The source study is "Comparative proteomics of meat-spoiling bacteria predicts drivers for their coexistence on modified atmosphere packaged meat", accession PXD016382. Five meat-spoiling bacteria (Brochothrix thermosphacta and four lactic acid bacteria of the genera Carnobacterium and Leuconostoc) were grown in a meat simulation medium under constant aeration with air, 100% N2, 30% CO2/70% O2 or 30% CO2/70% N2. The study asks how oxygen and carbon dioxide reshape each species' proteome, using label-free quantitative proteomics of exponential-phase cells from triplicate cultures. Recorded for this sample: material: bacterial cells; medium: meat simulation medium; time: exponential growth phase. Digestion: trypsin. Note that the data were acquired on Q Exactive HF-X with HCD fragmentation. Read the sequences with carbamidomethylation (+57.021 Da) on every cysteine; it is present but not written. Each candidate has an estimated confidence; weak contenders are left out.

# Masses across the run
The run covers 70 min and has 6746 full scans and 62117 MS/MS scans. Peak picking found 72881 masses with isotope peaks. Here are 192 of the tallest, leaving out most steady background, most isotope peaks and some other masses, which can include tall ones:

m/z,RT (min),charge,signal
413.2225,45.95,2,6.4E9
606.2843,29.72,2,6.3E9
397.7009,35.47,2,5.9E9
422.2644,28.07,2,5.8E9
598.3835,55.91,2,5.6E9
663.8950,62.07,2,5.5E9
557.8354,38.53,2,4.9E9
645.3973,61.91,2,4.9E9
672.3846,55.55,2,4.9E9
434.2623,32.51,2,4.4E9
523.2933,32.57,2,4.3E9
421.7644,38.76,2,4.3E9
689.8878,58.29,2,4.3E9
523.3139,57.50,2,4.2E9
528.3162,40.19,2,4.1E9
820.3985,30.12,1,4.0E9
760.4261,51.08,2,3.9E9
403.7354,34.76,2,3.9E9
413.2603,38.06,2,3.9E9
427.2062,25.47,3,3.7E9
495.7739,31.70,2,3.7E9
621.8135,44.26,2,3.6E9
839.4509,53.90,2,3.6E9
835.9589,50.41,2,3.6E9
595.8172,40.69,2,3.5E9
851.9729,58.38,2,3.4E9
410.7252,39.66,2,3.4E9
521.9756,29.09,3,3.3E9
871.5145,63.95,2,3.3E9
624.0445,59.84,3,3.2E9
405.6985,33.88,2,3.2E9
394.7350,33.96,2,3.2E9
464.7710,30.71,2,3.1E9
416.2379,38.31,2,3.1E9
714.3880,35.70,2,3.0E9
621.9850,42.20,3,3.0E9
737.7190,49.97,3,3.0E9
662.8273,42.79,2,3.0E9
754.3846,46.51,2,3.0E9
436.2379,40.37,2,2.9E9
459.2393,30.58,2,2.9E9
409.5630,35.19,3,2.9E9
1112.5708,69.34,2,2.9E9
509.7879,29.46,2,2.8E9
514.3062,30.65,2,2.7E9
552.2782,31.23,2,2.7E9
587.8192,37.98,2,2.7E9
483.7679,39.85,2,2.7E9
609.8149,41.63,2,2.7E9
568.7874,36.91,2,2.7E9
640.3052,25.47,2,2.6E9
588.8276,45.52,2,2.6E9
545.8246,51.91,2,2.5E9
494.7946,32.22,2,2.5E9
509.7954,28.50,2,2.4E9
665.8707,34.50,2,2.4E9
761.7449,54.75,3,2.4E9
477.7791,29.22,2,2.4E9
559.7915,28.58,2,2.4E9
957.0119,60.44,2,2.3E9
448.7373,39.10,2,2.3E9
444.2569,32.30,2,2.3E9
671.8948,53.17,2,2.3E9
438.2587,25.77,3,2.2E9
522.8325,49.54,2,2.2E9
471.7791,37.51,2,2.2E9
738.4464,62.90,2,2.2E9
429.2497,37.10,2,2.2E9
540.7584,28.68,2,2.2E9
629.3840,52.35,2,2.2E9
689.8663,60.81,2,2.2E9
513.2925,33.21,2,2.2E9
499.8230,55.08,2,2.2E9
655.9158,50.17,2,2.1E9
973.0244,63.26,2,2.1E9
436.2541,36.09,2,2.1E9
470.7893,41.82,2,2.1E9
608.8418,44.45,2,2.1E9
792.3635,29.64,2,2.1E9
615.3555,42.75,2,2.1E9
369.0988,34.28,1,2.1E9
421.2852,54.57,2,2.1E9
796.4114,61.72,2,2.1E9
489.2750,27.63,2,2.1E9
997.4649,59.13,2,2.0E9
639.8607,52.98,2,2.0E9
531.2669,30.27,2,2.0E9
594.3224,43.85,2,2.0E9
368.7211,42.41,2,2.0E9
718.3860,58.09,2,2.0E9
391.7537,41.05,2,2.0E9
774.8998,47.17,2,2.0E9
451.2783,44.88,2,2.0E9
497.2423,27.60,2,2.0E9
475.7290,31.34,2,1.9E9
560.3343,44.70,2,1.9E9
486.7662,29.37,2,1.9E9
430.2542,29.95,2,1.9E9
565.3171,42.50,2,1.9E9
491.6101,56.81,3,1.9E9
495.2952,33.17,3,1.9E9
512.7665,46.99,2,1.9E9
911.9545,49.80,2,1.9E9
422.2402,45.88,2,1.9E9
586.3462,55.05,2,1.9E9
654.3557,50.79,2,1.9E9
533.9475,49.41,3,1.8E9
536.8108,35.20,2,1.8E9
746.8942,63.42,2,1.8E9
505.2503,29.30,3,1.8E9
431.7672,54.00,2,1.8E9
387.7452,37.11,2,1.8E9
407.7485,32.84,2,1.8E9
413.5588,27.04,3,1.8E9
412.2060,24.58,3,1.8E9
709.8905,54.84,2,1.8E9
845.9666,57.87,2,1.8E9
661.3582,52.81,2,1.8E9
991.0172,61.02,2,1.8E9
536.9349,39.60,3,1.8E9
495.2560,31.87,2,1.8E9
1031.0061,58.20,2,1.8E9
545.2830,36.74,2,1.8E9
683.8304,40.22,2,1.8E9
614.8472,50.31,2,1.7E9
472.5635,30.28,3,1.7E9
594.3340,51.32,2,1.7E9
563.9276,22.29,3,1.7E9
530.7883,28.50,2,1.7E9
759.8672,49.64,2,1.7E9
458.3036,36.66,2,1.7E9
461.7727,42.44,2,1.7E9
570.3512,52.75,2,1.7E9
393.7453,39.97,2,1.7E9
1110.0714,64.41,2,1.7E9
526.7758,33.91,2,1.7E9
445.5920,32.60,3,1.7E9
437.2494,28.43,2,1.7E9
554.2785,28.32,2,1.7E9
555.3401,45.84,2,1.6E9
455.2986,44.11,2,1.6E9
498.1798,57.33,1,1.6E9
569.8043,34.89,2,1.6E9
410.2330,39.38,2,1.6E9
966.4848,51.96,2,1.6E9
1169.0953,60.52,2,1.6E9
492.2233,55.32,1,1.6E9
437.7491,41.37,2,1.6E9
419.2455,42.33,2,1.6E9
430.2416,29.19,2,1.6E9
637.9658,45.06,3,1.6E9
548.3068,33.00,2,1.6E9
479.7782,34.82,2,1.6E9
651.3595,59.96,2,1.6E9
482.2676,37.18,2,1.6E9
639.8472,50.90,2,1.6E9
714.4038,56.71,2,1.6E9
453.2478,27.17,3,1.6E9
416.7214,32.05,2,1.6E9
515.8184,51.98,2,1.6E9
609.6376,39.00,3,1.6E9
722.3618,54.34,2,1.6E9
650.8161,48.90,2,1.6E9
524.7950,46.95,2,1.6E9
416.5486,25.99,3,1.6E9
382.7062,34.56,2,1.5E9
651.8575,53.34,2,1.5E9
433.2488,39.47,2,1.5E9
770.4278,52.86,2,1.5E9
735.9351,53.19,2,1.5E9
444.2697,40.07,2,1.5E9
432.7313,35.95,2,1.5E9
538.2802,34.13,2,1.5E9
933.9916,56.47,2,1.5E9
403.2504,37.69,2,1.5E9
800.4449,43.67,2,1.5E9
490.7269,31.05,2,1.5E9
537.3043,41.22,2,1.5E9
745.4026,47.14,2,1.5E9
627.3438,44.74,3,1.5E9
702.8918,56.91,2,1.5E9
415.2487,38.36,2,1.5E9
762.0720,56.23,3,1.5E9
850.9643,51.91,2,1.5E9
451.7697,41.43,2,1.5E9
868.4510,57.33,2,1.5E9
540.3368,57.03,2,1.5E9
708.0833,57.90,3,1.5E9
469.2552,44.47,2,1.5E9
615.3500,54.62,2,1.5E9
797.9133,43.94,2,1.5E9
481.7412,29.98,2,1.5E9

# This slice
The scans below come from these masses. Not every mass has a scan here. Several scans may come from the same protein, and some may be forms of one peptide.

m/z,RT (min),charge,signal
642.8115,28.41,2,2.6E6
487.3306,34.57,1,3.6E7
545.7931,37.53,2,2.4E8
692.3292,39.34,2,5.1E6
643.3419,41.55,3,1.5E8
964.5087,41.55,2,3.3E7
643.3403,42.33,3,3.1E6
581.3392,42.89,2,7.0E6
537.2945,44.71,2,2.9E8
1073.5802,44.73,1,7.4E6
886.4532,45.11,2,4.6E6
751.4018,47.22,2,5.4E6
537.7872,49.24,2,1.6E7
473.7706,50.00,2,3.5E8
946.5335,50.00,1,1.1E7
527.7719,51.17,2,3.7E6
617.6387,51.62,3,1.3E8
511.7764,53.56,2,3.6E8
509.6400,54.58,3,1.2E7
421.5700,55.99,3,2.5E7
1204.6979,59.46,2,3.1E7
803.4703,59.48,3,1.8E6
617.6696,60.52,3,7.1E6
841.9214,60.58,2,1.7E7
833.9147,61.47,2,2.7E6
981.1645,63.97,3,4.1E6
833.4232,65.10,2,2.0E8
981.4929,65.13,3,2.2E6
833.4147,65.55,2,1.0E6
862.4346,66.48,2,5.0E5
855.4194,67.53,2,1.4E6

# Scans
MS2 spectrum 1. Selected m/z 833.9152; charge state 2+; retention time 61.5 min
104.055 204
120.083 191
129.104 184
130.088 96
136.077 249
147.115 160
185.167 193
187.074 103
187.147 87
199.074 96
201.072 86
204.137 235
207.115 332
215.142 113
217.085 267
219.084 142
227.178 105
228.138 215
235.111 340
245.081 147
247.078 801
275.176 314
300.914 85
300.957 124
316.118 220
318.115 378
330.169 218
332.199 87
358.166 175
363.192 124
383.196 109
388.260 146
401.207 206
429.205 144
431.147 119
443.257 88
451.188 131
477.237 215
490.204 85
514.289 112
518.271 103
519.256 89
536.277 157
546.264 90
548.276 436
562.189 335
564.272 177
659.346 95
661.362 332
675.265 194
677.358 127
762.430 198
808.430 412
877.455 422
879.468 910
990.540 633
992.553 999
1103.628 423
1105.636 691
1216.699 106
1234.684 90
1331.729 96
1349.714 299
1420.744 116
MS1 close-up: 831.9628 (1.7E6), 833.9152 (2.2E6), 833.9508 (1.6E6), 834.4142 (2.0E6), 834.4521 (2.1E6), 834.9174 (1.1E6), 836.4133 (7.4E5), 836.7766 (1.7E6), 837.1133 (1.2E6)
Peptide: MDAN(+0.98)EIIAFIANSEK - almost certain
From: 2,3,4,5-tetrahydropyridine-2,6-dicarboxylate N-acetyltransferase (dapD, A0A2R8A1P9)
Peak assignments:
immonium M	104.055
immonium F	120.083
y1-18	129.104
y1-17	130.088
y1	147.115
int. DA	187.074
int. SE-18	199.074
int. SE	217.085
a2	219.084
int. II	227.178
int. N(+0.98)E	245.081
b2	247.078
int. AN(+0.98)E	316.118
b3	318.115
int. IAF	332.199
int. N(+0.98)EI	358.166
y3	363.192
int. AN(+0.98)EI	429.205
int. DAN(+0.98)E	431.147
y4	477.237
y5	548.276
b5	562.189
y6	661.362
y7	808.430
y8	879.468
y9	992.553
y10	1105.636
y11	1234.684
y12	1349.714
y13	1420.744

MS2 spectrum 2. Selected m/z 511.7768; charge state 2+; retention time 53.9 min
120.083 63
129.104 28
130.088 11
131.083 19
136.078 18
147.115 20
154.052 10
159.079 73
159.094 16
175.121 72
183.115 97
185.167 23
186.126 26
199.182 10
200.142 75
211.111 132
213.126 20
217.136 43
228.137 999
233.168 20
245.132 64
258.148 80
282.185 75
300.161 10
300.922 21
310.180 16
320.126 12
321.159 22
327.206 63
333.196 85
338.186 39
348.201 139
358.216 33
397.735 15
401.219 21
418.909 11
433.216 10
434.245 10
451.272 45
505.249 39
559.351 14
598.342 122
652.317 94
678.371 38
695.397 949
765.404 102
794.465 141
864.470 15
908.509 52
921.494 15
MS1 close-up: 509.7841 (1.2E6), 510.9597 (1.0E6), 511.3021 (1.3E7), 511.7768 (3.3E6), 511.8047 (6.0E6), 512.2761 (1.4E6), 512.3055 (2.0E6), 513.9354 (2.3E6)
Peptide: TGVLFGDWK - almost certain
From: 2,3,4,5-tetrahydropyridine-2,6-dicarboxylate N-acetyltransferase (dapD, A0A2R8A1P9)
Peak assignments:
immonium F	120.083
y1-18	129.104
y1-17	130.088
a2	131.083
y1	147.115
b2	159.079
immonium W	159.094
b3	258.148
y2	333.196
y4	505.249
y5	652.317
y6	765.404
y7	864.470
y8	921.494

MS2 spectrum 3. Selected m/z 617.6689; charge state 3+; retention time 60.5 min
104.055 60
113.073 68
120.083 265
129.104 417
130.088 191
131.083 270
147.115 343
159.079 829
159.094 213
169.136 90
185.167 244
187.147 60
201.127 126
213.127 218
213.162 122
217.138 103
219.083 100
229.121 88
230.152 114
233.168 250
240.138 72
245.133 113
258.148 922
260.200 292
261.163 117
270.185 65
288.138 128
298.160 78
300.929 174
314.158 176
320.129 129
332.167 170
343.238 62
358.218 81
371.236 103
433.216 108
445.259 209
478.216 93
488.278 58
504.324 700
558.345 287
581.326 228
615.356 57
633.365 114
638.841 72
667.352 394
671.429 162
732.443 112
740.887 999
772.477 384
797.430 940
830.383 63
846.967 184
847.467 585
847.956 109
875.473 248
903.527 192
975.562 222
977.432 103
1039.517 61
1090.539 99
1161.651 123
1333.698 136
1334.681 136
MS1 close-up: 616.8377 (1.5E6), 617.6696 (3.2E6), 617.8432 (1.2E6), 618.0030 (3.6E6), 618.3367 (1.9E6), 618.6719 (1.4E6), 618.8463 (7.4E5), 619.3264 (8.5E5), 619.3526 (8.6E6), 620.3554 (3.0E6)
Relative to scan 2, the neutral mass is about 828.45 Da heavier. Recurring here: that scan's b2, b3 and y1. Shifted by that mass: that scan's y2 to 1161.651 (y9 here), y4 to 1333.698 (y11 here).
Peptide: TGVLFGDWKDVEPFLK - almost certain
From: 2,3,4,5-tetrahydropyridine-2,6-dicarboxylate N-acetyltransferase (dapD, A0A2R8A1P9)
Peak assignments:
immonium F	120.083
y1-18	129.104
y1-17	130.088
a2	131.083
y1	147.115
b2	159.079
immonium W	159.094
int. VL-28	185.167
int. VE-28	201.127
int. VL	213.162
int. PF-28	217.138
int. VE	229.121
a3	230.152
int. LF-28	233.168
b3-18	240.138
int. PF	245.133
b3	258.148
y2	260.200
int. LF	261.163
int. GVL	270.185
int. FGD	320.129
a4	343.238
int. PFL	358.218
b4	371.236
int. LFGD	433.216
y4	504.324
y9^2	581.326
y5-18	615.356
y5	633.365
y10^2	638.841
y11^2	667.352
y6	732.443
y12^2	740.887
y13^2	797.430
y14^2	846.967
y7	847.467
y15^2	875.473
y8	975.562
y9	1161.651
y11	1333.698

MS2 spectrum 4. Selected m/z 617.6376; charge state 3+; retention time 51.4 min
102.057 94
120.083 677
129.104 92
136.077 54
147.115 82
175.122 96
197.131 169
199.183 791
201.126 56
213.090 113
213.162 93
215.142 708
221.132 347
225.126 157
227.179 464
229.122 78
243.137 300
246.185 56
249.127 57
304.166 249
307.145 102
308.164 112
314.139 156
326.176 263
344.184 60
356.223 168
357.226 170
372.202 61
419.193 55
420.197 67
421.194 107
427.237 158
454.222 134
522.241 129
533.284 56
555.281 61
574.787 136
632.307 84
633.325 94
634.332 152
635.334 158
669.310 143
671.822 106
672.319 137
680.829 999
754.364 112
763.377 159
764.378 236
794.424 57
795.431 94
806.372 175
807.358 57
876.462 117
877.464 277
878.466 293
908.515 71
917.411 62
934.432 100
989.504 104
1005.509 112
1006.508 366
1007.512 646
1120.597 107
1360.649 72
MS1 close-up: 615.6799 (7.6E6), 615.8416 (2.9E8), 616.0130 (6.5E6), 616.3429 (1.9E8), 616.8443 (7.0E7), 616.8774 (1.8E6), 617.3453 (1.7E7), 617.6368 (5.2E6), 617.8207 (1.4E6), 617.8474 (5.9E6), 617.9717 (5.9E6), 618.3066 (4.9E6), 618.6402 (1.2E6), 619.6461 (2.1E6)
Peptide: ELTFPDTIQHFTNCK - almost certain
From: 2,3,4,5-tetrahydropyridine-2,6-dicarboxylate N-acetyltransferase (dapD, A0A2R8A1P9)
Peak assignments:
a1	102.057
immonium F	120.083
y1-18	129.104
y1	147.115
a2	215.142
b2-18	225.126
b2	243.137
y2	307.145
int. PDT	314.139
b3-18	326.176
b3	344.184
y3	421.194
y4	522.241
int. PDTIQ	555.281
y9^2	574.787
y10^2	632.307
y5	669.310
y11-18^2	671.822
y11-17^2	672.319
y11^2	680.829
y12^2	754.364
y6	806.372
y7-17	917.411
y7	934.432
y11	1360.649

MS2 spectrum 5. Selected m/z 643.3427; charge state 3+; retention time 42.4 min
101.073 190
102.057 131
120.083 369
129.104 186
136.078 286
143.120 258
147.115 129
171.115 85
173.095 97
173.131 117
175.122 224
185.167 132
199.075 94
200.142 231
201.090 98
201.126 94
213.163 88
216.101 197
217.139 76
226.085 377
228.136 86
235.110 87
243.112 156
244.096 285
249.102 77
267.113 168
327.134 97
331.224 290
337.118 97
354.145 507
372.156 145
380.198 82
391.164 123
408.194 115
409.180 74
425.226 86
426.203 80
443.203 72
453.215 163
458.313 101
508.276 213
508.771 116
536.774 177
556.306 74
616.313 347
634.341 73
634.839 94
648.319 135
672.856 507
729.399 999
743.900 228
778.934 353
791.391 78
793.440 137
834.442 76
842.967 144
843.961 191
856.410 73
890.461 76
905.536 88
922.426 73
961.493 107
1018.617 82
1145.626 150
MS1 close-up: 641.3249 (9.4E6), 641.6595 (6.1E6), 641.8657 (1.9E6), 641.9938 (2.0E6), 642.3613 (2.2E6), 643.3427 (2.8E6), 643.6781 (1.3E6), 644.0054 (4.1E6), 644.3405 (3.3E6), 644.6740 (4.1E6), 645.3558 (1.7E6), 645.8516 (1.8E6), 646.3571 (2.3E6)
Peptide: ENQVLITDQVVENDRR - almost certain
From: 2,3,4,5-tetrahydropyridine-2,6-dicarboxylate N-acetyltransferase (dapD, A0A2R8A1P9)
Peak assignments:
immonium Q	101.073
a1	102.057
y1	175.122
int. VL-28	185.167
int. QV-28	200.142
int. VL	213.163
a2	216.101
b2-18	226.085
int. QV	228.136
int. NQ	243.112
b2	244.096
y2	331.224
b3-18	354.145
b3	372.156
b4-18	453.215
y8^2	508.276
y10^2	616.313
y11^2	672.856
y12^2	729.399
y13^2	778.934
y14-17^2	834.442
y14^2	842.967
Another precursor seems to contribute: NETVGNAVALANKPNFDR, charge 3, m/z 644.01; its peaks: y5 648.319, y7 890.461, y8 961.493, y10 1145.626

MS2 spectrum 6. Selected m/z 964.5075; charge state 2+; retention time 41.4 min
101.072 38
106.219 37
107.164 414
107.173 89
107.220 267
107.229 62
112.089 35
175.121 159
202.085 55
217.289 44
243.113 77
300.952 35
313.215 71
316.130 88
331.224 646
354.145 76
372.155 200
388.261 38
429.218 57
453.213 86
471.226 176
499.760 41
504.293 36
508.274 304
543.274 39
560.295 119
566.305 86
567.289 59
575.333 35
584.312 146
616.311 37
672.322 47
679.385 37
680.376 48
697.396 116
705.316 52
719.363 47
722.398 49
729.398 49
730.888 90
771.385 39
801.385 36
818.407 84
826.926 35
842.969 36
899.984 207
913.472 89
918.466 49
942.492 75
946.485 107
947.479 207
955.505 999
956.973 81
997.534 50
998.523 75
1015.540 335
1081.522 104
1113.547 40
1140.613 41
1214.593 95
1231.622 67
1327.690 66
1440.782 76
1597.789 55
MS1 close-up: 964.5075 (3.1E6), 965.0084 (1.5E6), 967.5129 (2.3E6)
The same neutral mass as scan 5, at another charge. Shared peaks include that scan's b3, y1, y2, y8^2, y10^2, y12^2 and y14^2.
Peptide: ENQVLITDQVVENDRR - almost certain
From: 2,3,4,5-tetrahydropyridine-2,6-dicarboxylate N-acetyltransferase (dapD, A0A2R8A1P9)
Peak assignments:
immonium Q	101.072
immonium R-17	112.089
y1	175.121
int. NQ	243.113
y2-18	313.215
y2	331.224
b3-18	354.145
b3	372.155
b4-18	453.213
b4	471.226
y8-17^2	499.760
y8^2	508.274
y4-17	543.274
y4	560.295
b5-18	566.305
b5-17	567.289
b5	584.312
y10^2	616.311
b6-18	679.385
b6-17	680.376
b6	697.396
y12^2	729.398
y6-17	771.385
y14^2	842.969
y15^2	899.984
b8	913.472
precursor-18^2	955.505
y8-18	997.534
y8-17	998.523
y8	1015.540
y9-17	1113.547
b10	1140.613
y10-17	1214.593
y10	1231.622
b14	1597.789

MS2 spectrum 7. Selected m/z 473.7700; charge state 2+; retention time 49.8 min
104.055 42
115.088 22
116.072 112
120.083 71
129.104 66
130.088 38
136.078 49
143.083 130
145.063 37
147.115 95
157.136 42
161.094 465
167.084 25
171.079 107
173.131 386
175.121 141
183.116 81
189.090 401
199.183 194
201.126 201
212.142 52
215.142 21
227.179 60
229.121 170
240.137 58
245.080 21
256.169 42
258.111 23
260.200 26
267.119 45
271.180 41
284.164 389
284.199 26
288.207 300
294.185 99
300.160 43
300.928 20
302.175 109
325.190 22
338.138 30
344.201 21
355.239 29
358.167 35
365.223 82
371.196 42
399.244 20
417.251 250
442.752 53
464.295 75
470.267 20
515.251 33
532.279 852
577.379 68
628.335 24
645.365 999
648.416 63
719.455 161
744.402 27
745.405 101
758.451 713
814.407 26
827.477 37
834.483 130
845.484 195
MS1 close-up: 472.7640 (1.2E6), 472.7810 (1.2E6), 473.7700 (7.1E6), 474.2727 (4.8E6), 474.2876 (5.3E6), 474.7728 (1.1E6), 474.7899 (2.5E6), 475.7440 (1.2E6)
Peptide: TSLIDELR - almost certain
From: 2,3,4,5-tetrahydropyridine-2,6-dicarboxylate N-acetyltransferase (dapD, A0A2R8A1P9)
Peak assignments:
a2	161.094
b2-18	171.079
int. SL-28	173.131
y1	175.121
int. SL-18	183.116
b2	189.090
int. LI-28	199.183
int. SL	201.126
int. LI	227.179
int. DE	245.080
y2-17	271.180
b3-18	284.164
y2	288.207
b3	302.175
int. IDE	358.167
y3-18	399.244
y3	417.251
y4-17	515.251
y4	532.279
y5-17	628.335
y5	645.365
y6	758.451
y7-18	827.477
y7	845.484
Another precursor seems to contribute: LDAAIVAFK, charge 2, m/z 474.29; its peaks: y1 147.115, b2 229.121, y2 294.185, b3 300.160, y3 365.223, b4 371.196, y4 464.295, y5 577.379, y6 648.416, y7 719.455, y8 834.483

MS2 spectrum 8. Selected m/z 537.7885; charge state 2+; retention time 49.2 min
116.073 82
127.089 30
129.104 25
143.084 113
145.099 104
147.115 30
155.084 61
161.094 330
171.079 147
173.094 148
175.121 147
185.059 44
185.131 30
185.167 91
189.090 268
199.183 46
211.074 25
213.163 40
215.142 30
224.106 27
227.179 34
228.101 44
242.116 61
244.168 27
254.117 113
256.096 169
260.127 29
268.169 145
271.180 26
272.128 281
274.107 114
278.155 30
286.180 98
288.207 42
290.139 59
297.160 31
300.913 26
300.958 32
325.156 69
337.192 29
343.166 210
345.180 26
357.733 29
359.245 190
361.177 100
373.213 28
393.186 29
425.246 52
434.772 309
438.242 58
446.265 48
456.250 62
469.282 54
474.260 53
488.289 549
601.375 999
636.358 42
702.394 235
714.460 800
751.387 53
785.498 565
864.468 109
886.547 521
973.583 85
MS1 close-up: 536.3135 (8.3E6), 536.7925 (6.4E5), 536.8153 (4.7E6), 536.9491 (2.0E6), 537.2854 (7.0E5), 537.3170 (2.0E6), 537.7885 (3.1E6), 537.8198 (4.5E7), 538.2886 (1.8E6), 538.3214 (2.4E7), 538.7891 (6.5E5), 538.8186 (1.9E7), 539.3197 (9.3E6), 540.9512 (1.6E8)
Peptide: N(+0.98)SAVPLVDMK - about even
From: 2,3,4,5-tetrahydropyridine-2,6-dicarboxylate N-acetyltransferase (dapD, A0A2R8A1P9), if the peptide is right
Peak assignments:
y1-18	129.104
y1	147.115
b2-18	185.059
b3-18	256.096
b3	274.107
y2	278.155
y3	393.186
y6	702.394

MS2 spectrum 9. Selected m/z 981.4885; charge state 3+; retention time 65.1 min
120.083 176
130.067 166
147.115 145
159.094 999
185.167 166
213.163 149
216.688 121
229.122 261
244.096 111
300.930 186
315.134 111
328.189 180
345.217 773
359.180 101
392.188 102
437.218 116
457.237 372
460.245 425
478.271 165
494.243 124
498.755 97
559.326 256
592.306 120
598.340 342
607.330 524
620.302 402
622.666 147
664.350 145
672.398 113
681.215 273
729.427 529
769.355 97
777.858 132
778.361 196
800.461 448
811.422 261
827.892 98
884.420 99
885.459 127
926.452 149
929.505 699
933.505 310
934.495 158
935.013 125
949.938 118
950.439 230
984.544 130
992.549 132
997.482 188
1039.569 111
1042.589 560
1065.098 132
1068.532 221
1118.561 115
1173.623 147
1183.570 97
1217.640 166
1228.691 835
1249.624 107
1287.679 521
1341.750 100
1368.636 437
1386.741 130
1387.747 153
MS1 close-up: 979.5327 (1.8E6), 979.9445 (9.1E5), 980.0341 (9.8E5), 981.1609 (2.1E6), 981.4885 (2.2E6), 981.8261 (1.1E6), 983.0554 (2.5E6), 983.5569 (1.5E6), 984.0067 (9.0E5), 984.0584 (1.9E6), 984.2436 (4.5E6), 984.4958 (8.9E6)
Peptide: HADLGIGFN(+0.98)AANGEWVNM(+15.99)VEAGIVDPTK - almost certain
From: Chaperonin GroEL (groL, A0A5F0MH59)
Peak assignments:
immonium F	120.083
y1	147.115
immonium W	159.094
int. IV-28	185.167
int. IV	213.163
int. DL	229.122
y3-17	328.189
y3	345.217
b4	437.218
y4	460.245
b5	494.243
y5	559.326
b6	607.330
b13^2	620.302
b7	664.350
y6	672.398
y7	729.427
b15-17^2	769.355
b15^2	777.858
b15^2 M+1	778.361
y8	800.461
b8	811.422
b17^2	884.420
b9	926.452
y9	929.505
b10	997.482
b11	1068.532
b23-18^2	1183.570
b14	1368.636

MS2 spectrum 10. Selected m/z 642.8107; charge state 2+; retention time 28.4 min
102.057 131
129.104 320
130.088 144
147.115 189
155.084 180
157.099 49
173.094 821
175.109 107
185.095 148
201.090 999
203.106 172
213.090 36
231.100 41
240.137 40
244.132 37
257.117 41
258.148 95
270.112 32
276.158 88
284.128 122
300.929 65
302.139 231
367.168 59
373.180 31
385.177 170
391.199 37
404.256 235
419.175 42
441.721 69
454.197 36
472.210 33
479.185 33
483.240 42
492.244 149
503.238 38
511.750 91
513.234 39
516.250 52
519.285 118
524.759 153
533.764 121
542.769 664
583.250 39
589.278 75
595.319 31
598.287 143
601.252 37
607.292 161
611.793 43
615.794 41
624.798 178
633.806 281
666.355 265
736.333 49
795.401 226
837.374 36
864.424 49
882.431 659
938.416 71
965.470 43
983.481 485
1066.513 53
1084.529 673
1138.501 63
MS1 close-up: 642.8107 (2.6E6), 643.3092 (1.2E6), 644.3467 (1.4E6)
Peptide: AETTSEFDKEK - almost certain
From: Chaperonin GroEL (groL, A0A5F0MH59)
Peak assignments:
immonium E	102.057
y1-18	129.104
y1-17	130.088
y1	147.115
a2	173.094
int. TT-28	175.109
int. TT-18	185.095
b2	201.090
int. TT	203.106
int. ET-18	213.090
int. ET	231.100
int. DK	244.132
y2-18	258.148
y2	276.158
b3-18	284.128
b3	302.139
int. DKE	373.180
b4-18	385.177
y3	404.256
y7^2	441.721
b5-18	472.210
int. SEFD	479.185
y8-18^2	483.240
y8^2	492.244
y4	519.285
y9-18^2	533.764
y9^2	542.769
y10-18^2	598.287
b6-18	601.252
y10^2	607.292
precursor-18^2	633.806
y5	666.355
y6	795.401
y7-18	864.424
y7	882.431
y8-18	965.470
y8	983.481
y9-18	1066.513
y9	1084.529
b10	1138.501

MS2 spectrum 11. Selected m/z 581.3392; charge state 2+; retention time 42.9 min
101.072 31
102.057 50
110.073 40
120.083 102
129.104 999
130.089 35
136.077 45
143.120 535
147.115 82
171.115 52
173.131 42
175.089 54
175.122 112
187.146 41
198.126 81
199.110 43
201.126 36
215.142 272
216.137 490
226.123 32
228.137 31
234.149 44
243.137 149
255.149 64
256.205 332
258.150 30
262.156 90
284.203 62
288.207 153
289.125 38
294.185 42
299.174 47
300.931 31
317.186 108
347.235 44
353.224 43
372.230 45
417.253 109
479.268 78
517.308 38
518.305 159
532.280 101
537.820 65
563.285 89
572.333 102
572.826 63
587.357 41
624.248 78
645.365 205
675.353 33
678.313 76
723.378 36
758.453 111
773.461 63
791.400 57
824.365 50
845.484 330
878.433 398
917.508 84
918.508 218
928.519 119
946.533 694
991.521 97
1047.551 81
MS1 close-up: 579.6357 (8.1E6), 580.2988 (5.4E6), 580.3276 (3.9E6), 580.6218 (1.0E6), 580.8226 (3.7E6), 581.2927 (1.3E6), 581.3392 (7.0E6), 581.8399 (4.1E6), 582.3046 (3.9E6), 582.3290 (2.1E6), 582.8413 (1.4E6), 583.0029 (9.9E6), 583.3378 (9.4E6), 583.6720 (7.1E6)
Compared with scan 7, the neutral mass is about 215.14 Da heavier. Recurring here: that scan's y1, y2, y3, y4, y5, y6 and y7. Shifted by that mass: that scan's b3 to 517.308 (b5 here).
Peptide: SKTSLIDELR - highly likely
From: 2,3,4,5-tetrahydropyridine-2,6-dicarboxylate N-acetyltransferase (dapD, A0A2R8A1P9)
Peak assignments:
immonium E	102.057
y1	175.122
b2-18	198.126
b2-17	199.110
b2	216.137
y2	288.207
b3-18	299.174
b3	317.186
y3	417.253
b5	517.308
y4	532.280
y9^2	537.820
precursor-18^2	572.333
precursor-17^2	572.826
y5	645.365
y6	758.453
y7	845.484
y8-18	928.519
y8	946.533

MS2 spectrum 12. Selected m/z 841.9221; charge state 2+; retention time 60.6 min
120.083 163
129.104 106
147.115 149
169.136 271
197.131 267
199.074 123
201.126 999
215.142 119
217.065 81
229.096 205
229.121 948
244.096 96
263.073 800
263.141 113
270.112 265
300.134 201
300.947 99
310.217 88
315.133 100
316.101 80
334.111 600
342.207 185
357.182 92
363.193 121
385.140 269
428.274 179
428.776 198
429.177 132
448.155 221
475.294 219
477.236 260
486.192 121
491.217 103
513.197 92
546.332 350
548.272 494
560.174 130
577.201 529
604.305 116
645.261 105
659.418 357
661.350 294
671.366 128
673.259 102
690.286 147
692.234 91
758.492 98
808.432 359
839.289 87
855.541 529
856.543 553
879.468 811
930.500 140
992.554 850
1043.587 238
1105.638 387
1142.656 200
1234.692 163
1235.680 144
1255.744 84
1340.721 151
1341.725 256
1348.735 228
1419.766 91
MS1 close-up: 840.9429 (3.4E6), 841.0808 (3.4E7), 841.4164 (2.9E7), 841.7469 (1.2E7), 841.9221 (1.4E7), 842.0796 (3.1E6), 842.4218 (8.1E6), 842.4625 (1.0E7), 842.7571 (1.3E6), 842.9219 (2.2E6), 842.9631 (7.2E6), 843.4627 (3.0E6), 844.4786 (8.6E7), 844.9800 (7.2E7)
Peptide: M(+15.99)DANEIIAFIANSEK at M+1 - almost certain
From: 2,3,4,5-tetrahydropyridine-2,6-dicarboxylate N-acetyltransferase (dapD, A0A2R8A1P9)
Peak assignments:
immonium F	120.083
y1-18	129.104
y1	147.115
b2-64	199.074
int. NE	244.096
b2	263.073
b3-64	270.112
int. ANE	315.133
b3-18	316.101
b3	334.111
int. NEI	357.182
y3	363.193
b4	448.155
y4	477.236
b5-64	513.197
y5	548.272
b5-17	560.174
b5	577.201
b6-17	673.259
b6	690.286
y7	808.432
y8	879.468
y9	992.554
y10	1105.638
y11	1234.692
y12	1348.735
y13	1419.766

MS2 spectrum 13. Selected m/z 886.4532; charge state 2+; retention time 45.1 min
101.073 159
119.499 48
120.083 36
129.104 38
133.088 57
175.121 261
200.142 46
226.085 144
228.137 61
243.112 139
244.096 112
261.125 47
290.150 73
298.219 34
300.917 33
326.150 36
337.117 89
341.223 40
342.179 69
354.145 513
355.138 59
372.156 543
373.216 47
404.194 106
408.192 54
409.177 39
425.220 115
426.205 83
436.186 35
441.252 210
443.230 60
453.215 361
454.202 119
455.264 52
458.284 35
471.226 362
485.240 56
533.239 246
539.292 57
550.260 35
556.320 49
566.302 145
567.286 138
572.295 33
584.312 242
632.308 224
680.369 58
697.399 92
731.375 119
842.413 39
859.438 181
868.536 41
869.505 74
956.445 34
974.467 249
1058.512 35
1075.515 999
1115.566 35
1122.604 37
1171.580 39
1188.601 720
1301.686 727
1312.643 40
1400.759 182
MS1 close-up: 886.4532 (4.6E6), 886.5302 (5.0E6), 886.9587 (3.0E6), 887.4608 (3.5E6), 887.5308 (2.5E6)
Relative to scan 6, this peptide measures about 156.11 Da lighter. Recurring here: scan 6's b3, b4, b5, b6 and y1. Shifted by that mass: that scan's y4 to 404.194 (y3 here), y8 to 859.438 (y7 here), y10 to 1075.515 (y9 here).
Peptide: ENQVLITDQVVENDR - almost certain
From: 2,3,4,5-tetrahydropyridine-2,6-dicarboxylate N-acetyltransferase (dapD, A0A2R8A1P9)
Peak assignments:
immonium Q	101.073
y1	175.121
int. QV-28	200.142
b2-18	226.085
int. QV	228.137
int. NQ	243.112
b2	244.096
y2	290.150
int. QVL	341.223
int. NQV	342.179
b3-18	354.145
b3	372.156
y3	404.194
a4	443.230
b4-18	453.215
b4-17	454.202
int. NQVL	455.264
b4	471.226
y4	533.239
a5	556.320
b5-18	566.302
b5-17	567.286
b5	584.312
y5	632.308
b6-17	680.369
b6	697.399
y6	731.375
y7-17	842.413
y7	859.438
y8	974.467
y9	1075.515
b10-18	1122.604
y10-17	1171.580
y10	1188.601
y11	1301.686
y12	1400.759

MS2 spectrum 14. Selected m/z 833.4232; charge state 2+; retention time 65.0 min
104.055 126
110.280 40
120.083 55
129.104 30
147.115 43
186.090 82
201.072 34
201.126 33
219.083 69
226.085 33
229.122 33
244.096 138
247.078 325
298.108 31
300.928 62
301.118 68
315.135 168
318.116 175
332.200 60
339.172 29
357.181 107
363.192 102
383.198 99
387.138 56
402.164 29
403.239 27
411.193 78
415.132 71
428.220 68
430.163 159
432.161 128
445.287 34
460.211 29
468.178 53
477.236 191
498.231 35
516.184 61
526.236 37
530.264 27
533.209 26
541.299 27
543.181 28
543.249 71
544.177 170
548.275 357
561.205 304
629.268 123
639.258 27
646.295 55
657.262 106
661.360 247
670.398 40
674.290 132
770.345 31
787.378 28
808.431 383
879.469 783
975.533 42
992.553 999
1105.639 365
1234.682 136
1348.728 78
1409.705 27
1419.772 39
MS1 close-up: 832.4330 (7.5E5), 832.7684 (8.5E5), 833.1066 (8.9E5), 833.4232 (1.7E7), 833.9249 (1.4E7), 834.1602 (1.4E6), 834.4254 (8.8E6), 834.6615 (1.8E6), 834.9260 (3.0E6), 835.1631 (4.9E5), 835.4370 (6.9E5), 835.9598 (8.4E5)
Against scan 1, the neutral mass is about 0.98 Da lighter. Shared peaks include that scan's y4, y5, y6, y7, y8, y9, y10 and y11. Shifted by that mass: scan 1's b5 to 561.205, y12 to 1348.728, y13 to 1419.772.
Peptide: MDANEIIAFIANSEK - almost certain
From: 2,3,4,5-tetrahydropyridine-2,6-dicarboxylate N-acetyltransferase (dapD, A0A2R8A1P9)
Peak assignments:
immonium M	104.055
immonium F	120.083
y1-18	129.104
y1	147.115
int. AN	186.090
a2	219.083
int. NE-18	226.085
int. NE	244.096
b2	247.078
int. DAN	301.118
int. ANE	315.135
b3	318.116
int. IAF	332.200
int. NEI-18	339.172
int. NEI	357.181
y3	363.192
int. ANSE	402.164
int. AFIA	403.239
b4-17	415.132
int. ANEI	428.220
int. DANE	430.163
b4	432.161
int. IIAF	445.287
y4-17	460.211
y4	477.236
y5-18	530.264
a5	533.209
b5-17	544.177
y5	548.275
b5	561.205
a6	646.295
b6-17	657.262
y6	661.360
b6	674.290
b7-17	770.345
b7	787.378
y7	808.431
y8	879.469
y9-17	975.533
y9	992.553
y10	1105.639
y11	1234.682
y12	1348.728
y13	1419.772

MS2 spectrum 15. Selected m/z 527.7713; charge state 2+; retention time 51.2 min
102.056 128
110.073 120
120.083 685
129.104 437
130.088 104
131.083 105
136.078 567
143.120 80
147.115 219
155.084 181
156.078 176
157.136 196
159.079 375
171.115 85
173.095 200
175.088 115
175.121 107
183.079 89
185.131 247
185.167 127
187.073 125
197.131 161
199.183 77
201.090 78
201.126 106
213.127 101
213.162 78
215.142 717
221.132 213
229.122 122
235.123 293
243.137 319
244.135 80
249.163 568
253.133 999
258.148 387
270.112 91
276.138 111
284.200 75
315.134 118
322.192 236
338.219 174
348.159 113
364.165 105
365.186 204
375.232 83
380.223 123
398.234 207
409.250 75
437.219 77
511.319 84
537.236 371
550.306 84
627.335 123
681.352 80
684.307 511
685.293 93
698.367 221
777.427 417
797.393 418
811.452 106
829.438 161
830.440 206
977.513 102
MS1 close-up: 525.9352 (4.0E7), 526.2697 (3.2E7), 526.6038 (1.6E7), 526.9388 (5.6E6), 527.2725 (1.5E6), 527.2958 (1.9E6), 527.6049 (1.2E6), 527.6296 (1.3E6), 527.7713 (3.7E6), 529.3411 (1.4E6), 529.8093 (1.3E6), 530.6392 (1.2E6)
Against scan 2, the neutral mass is about 31.99 Da heavier. Shared peaks include that scan's b2, b3 and y1. Moved by the same mass: that scan's y2 to 365.186, y4 to 537.236, y5 to 684.307, y6 to 797.393.
Peptide: TGVLFGDW(+31.99)K - highly likely
From: 2,3,4,5-tetrahydropyridine-2,6-dicarboxylate N-acetyltransferase (dapD, A0A2R8A1P9)
Peak assignments:
immonium F	120.083
y1-18	129.104
y1-17	130.088
a2	131.083
y1	147.115
b2	159.079
b3	258.148
y2-17	348.159
y2	365.186
y4	537.236
y5	684.307
y6	797.393

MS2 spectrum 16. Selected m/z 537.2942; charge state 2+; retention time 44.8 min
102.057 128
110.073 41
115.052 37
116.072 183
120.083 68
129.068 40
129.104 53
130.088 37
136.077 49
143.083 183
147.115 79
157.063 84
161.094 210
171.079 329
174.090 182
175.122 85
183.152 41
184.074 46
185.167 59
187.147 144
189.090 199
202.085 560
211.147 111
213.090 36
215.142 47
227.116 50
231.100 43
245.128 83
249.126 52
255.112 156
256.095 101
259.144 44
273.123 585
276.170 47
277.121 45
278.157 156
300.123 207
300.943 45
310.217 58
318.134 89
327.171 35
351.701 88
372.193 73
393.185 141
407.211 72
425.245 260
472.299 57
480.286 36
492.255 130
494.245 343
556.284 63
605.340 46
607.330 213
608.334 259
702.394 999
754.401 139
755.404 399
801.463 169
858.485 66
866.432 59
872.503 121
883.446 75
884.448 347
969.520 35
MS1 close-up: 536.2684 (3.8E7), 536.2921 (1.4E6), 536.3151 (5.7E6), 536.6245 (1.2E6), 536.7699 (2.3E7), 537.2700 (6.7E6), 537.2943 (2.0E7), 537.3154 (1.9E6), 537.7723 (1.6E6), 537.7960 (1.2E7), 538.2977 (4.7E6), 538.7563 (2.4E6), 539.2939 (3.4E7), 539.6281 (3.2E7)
Peptide: NSAVPLVDMK - almost certain
From: 2,3,4,5-tetrahydropyridine-2,6-dicarboxylate N-acetyltransferase (dapD, A0A2R8A1P9)
Peak assignments:
y1-18	129.104
y1-17	130.088
y1	147.115
a2	174.090
int. PL-28	183.152
b2-18	184.074
b2	202.085
int. PL	211.147
a3	245.128
b3-18	255.112
b3-17	256.095
b3	273.123
y2	278.157
int. VPL	310.217
y6^2	351.701
b4	372.193
y3	393.185
int. PLVD	425.245
y4	492.255
int. PLVDM	556.284
y5	605.340
y6	702.394
y7	801.463
y8	872.503

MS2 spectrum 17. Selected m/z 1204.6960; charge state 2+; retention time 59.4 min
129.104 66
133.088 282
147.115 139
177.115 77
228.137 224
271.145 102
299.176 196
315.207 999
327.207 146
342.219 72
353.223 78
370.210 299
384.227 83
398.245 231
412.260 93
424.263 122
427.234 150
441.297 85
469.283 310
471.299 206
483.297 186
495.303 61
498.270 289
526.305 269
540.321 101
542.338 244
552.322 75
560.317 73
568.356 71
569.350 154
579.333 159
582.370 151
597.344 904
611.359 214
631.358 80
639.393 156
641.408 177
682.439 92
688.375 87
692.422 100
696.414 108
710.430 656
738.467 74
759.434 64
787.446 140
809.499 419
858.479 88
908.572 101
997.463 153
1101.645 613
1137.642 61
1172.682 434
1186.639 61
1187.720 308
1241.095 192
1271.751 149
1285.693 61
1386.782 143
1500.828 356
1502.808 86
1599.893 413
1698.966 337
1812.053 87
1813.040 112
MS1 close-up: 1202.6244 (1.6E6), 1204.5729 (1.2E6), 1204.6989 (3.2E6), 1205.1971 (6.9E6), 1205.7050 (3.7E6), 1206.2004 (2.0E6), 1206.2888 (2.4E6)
Peptide: GAVVAAGAIVVNDVAPYTVVAGVPAK - almost certain
From: 2,3,4,5-tetrahydropyridine-2,6-dicarboxylate N-acetyltransferase (dapD, A0A2R8A1P9)
Peak assignments:
y1-18	129.104
y1	147.115
b3	228.137
int. AAGA	271.145
int. VAAG	299.176
y3	315.207
b4	327.207
b5	398.245
b6	469.283
y5	471.299
b7	526.305
y6	542.338
int. PYTVV	560.317
a8	569.350
b8-18	579.333
b8	597.344
int. PYTVVA	631.358
y7	641.408
b9-18	692.422
b9	710.430
b10	809.499
b11	908.572
y11	1101.645
b13	1137.642
y12	1172.682
y13	1271.751
y14	1386.782
y15	1500.828
y16	1599.893
y17	1698.966
y18	1812.053

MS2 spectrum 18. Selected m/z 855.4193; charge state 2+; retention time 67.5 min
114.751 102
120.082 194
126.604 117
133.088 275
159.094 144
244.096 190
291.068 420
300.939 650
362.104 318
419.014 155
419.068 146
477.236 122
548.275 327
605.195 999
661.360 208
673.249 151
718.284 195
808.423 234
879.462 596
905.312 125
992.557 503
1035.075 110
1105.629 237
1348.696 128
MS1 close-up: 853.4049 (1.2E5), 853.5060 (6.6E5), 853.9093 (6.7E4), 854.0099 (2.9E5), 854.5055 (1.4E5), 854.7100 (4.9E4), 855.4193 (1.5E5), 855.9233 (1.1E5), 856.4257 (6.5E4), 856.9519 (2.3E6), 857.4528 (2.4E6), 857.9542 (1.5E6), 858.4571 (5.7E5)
Relative to scan 14, the neutral mass is about 43.99 Da heavier. Recurring here: scan 14's y4, y5, y6, y7, y8, y9 and y10. Moved by the same mass: that scan's b2 to 291.068, b3 to 362.104, b5 to 605.195, b6 to 718.284.
Peptide: (+27.99)-M(+15.99)DANEIIAFIANSEK - highly likely
From: 2,3,4,5-tetrahydropyridine-2,6-dicarboxylate N-acetyltransferase (dapD, A0A2R8A1P9)
Peak assignments:
immonium F	120.082
int. NE	244.096
b2	291.068
b3	362.104
y4	477.236
y5	548.275
b5	605.195
y6	661.360
b6	718.284
y7	808.423
y8	879.462
y9	992.557
y10	1105.629
y12	1348.696

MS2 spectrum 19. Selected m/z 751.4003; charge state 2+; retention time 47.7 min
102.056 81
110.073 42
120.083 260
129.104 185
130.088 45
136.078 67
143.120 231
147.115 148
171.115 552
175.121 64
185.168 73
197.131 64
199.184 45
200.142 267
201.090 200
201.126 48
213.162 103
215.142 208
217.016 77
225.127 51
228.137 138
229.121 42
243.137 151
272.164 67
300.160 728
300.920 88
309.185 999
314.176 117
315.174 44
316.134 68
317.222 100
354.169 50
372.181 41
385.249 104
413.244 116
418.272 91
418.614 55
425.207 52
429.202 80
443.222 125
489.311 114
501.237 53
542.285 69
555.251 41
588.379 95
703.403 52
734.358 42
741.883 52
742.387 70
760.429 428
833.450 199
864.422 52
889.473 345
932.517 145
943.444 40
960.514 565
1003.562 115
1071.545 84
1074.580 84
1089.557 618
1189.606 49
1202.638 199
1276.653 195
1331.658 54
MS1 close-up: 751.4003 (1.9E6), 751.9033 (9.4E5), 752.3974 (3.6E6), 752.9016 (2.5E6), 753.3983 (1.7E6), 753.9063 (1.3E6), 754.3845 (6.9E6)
Peptide: VAEIEAEGDVATGIK - almost certain
From: Chaperonin GroEL (groL, A0A5F0MH59)
Peak assignments:
immonium E	102.056
y1-18	129.104
y1-17	130.088
a2	143.120
y1	147.115
b2	171.115
int. AE	201.090
int. EI-28	215.142
int. EI-18	225.127
int. EI	243.137
a3	272.164
b3	300.160
int. AEI	314.176
y3	317.222
int. EIE-18	354.169
int. EIE	372.181
a4	385.249
b4	413.244
y4	418.272
int. AEIE	443.222
y5	489.311
b5	542.285
y6	588.379
y7	703.403
precursor-18^2	742.387
y8	760.429
y9	889.473
y10	960.514
y11-18	1071.545
y11	1089.557
y12	1202.638
Another precursor seems to contribute: NLSDAAVSTVEIER, charge 2, m/z 752.40; its peaks: y1 175.121, b2 228.137, b5 501.237, y7 833.450, y8 932.517, y12 1276.653

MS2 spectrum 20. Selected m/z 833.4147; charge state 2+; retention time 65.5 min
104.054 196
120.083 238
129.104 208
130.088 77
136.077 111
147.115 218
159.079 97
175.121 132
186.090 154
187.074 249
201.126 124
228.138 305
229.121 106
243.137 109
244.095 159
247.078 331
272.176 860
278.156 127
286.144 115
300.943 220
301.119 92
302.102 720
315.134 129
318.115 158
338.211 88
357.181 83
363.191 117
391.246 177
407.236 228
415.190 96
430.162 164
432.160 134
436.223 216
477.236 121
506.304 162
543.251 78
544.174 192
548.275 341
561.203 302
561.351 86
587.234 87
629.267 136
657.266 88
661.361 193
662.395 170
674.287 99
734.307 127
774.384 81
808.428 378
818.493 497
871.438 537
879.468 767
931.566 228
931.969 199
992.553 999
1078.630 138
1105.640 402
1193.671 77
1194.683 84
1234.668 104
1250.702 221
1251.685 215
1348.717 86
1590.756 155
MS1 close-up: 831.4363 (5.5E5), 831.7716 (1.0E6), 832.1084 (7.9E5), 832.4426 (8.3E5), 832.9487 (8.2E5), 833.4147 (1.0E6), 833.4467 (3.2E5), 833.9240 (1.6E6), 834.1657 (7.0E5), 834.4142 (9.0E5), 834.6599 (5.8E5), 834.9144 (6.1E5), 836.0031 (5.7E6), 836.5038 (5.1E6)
Same precursor as scan 14. Recurring here: scan 14's y4, y5, y6, y7, y8, y9, y10 and y12.
Peptide: MDANEIIAFIANSEK - highly likely
From: 2,3,4,5-tetrahydropyridine-2,6-dicarboxylate N-acetyltransferase (dapD, A0A2R8A1P9)
Peak assignments:
immonium M	104.054
immonium F	120.083
y1-18	129.104
y1-17	130.088
y1	147.115
b2	247.078
int. DAN	301.119
int. ANE	315.134
b3	318.115
int. NEI	357.181
y3	363.191
int. DANE	430.162
b4	432.160
y4	477.236
b5-17	544.174
y5	548.275
b5	561.203
b6-17	657.266
y6	661.361
b6	674.287
y7	808.428
y8	879.468
y9	992.553
y10	1105.640
y12	1348.717

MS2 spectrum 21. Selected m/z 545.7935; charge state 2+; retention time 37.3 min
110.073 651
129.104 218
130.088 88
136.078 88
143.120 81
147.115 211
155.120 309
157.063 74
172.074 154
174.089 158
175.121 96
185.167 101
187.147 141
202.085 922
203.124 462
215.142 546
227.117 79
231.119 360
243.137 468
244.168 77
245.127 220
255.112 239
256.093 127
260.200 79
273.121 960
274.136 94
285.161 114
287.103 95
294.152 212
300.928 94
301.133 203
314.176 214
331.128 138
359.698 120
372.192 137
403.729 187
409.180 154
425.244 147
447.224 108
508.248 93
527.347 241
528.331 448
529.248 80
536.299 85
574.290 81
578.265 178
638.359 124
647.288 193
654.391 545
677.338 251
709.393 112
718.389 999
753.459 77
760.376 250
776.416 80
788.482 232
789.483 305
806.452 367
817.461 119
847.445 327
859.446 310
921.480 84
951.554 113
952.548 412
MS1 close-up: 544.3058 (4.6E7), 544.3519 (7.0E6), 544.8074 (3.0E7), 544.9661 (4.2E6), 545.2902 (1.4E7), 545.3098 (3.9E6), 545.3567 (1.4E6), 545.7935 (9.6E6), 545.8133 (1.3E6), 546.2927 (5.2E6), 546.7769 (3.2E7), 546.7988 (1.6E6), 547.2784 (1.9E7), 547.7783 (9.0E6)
Peptide: NSAVPLVDM(+15.99)K at M+1 - almost certain
From: 2,3,4,5-tetrahydropyridine-2,6-dicarboxylate N-acetyltransferase (dapD, A0A2R8A1P9)
Peak assignments:
y1-18	129.104
y1-17	130.088
y1	147.115
a2	174.089
b2	202.085
a3	245.127
b3-18	255.112
b3-17	256.093
b3	273.121
y2	294.152
y6^2	359.698
b4	372.192
y3	409.180
int. PLVD	425.244
y4	508.248
y6-64	654.391
y6	718.389
y7-64	753.459
y7	817.461

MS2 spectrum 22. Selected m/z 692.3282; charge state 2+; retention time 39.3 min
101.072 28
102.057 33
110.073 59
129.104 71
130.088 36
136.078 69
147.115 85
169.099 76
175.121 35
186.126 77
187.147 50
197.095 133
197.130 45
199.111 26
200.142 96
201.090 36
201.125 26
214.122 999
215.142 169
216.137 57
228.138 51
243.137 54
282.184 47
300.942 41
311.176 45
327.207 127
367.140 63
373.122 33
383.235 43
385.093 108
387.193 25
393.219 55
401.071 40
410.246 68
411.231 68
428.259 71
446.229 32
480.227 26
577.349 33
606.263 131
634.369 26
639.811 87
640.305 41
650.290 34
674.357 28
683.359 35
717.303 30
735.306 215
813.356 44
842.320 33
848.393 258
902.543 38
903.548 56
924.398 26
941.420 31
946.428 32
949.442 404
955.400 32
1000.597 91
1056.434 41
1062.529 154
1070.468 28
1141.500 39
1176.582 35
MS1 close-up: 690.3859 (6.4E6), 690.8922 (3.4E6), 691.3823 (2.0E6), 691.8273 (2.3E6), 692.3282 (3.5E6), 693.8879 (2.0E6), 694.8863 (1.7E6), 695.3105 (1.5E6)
Peptide: not identified

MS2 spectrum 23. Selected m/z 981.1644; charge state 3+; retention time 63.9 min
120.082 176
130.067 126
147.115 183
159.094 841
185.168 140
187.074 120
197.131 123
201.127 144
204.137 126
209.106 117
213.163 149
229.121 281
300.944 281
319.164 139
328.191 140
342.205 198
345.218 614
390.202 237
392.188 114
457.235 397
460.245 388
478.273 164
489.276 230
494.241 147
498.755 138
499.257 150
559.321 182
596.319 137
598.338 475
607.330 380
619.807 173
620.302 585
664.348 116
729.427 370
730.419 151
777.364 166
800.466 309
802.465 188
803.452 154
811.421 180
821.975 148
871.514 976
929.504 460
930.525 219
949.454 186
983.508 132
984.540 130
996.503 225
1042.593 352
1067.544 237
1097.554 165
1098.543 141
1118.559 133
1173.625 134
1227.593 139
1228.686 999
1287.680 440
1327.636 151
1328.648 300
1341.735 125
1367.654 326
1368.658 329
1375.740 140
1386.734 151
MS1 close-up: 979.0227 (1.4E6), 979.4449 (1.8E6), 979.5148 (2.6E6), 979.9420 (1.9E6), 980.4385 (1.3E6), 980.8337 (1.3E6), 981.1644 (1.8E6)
Relative to scan 9, this peptide measures about 0.97 Da lighter. The peaks in common include scan 9's b8, y1, y3, y4, y5, y7, y8 and y9. Moved by the same mass, divided by the ion's charge: that scan's b10 to 996.503, b11 to 1067.544, b13^2 to 619.807, b14 to 1367.654, b15^2 to 777.364.
Peptide: HADLGIGFNAANGEWVNM(+15.99)VEAGIVDPTK - highly likely
From: Chaperonin GroEL (groL, A0A5F0MH59)
Peak assignments:
immonium F	120.082
y1	147.115
immonium W	159.094
b2	209.106
y3-17	328.191
y3	345.218
y4	460.245
b5	494.241
b10^2	498.755
b10^2 M+1	499.257
y5	559.321
b6	607.330
b13^2	619.807
b7	664.348
y7	729.427
b15^2	777.364
y8	800.466
b8	811.421
y9	929.504
b10	996.503
b11	1067.544
b14	1367.654
b14 M+1	1368.658

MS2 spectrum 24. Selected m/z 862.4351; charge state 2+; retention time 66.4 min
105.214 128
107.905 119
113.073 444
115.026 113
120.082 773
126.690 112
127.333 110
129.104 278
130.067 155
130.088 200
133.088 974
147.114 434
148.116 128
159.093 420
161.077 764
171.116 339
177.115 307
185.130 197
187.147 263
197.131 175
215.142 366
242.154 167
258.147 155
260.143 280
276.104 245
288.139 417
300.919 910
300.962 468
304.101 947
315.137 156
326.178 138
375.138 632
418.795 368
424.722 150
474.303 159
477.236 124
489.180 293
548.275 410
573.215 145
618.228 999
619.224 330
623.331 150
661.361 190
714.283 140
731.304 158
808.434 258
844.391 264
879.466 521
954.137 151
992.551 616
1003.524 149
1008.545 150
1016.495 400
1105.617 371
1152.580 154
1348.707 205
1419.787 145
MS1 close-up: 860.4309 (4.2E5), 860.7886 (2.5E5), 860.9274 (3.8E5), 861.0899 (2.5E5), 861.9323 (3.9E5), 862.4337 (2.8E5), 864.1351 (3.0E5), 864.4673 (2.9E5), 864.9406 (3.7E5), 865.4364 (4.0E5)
Against scan 18, this peptide measures about 14.03 Da heavier. Recurring here: that scan's y4, y5, y6, y7, y8 and y9.
Peptide: (+42.01)-M(+15.99)DANEIIAFIANSEK - highly likely
From: 2,3,4,5-tetrahydropyridine-2,6-dicarboxylate N-acetyltransferase (dapD, A0A2R8A1P9)
Peak assignments:
immonium F	120.082
y1-18	129.104
y1-17	130.088
y1	147.114
y2-18	258.147
y4	477.236
y5	548.275
y6	661.361
b6-18	714.283
y7	808.434
y8	879.466
y9	992.551

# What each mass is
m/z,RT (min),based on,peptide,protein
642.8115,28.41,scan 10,AETTSEFDKEK,groL
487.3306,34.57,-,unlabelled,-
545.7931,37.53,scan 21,NSAVPLVDM(+15.99)K at M+1,dapD
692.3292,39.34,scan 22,unlabelled,-
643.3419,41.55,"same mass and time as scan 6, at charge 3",ENQVLITDQVVENDRR,dapD
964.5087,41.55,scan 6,ENQVLITDQVVENDRR,dapD
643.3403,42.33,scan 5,ENQVLITDQVVENDRR,dapD
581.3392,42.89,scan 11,SKTSLIDELR,dapD
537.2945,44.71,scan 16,NSAVPLVDMK,dapD
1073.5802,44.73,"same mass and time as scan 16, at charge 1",NSAVPLVDMK,dapD
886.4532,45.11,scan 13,ENQVLITDQVVENDR,dapD
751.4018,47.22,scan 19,VAEIEAEGDVATGIK,groL
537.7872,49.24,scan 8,N(+0.98)SAVPLVDMK (uncertain),"dapD, if the peptide is right"
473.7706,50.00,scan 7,TSLIDELR,dapD
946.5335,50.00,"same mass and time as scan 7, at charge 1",TSLIDELR,dapD
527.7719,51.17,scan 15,TGVLFGDW(+31.99)K,dapD
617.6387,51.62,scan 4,ELTFPDTIQHFTNCK,dapD
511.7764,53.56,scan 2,TGVLFGDWK,dapD
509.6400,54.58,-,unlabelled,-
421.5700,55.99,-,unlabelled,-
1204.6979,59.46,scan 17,GAVVAAGAIVVNDVAPYTVVAGVPAK,dapD
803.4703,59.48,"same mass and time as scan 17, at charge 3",GAVVAAGAIVVNDVAPYTVVAGVPAK,dapD
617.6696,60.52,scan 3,TGVLFGDWKDVEPFLK,dapD
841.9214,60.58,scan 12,M(+15.99)DANEIIAFIANSEK at M+1,dapD
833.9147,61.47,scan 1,MDAN(+0.98)EIIAFIANSEK,dapD
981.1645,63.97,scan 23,HADLGIGFNAANGEWVNM(+15.99)VEAGIVDPTK,groL
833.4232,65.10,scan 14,MDANEIIAFIANSEK,dapD
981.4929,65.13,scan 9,HADLGIGFN(+0.98)AANGEWVNM(+15.99)VEAGIVDPTK,groL
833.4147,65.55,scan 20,MDANEIIAFIANSEK,dapD
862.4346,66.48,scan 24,(+42.01)-M(+15.99)DANEIIAFIANSEK,dapD
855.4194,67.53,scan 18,(+27.99)-M(+15.99)DANEIIAFIANSEK,dapD

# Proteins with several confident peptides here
- Scans 1, 2, 3, 4, 5, 6, 7, 11, 12, 13, 14, 15, 16, 17, 18, 20, 21 and 24: 10 peptides of 2,3,4,5-tetrahydropyridine-2,6-dicarboxylate N-acetyltransferase (dapD, A0A2R8A1P9). These scans cover residues 1-15, 29-85, 186-211 and 222-231 of its 233 residues. Scan 8 may belong here too.
- Scans 9, 10, 19 and 23: 3 peptides of Chaperonin GroEL (groL, A0A5F0MH59). These scans cover residues 352-362, 424-438 and 468-495 of its 542 residues.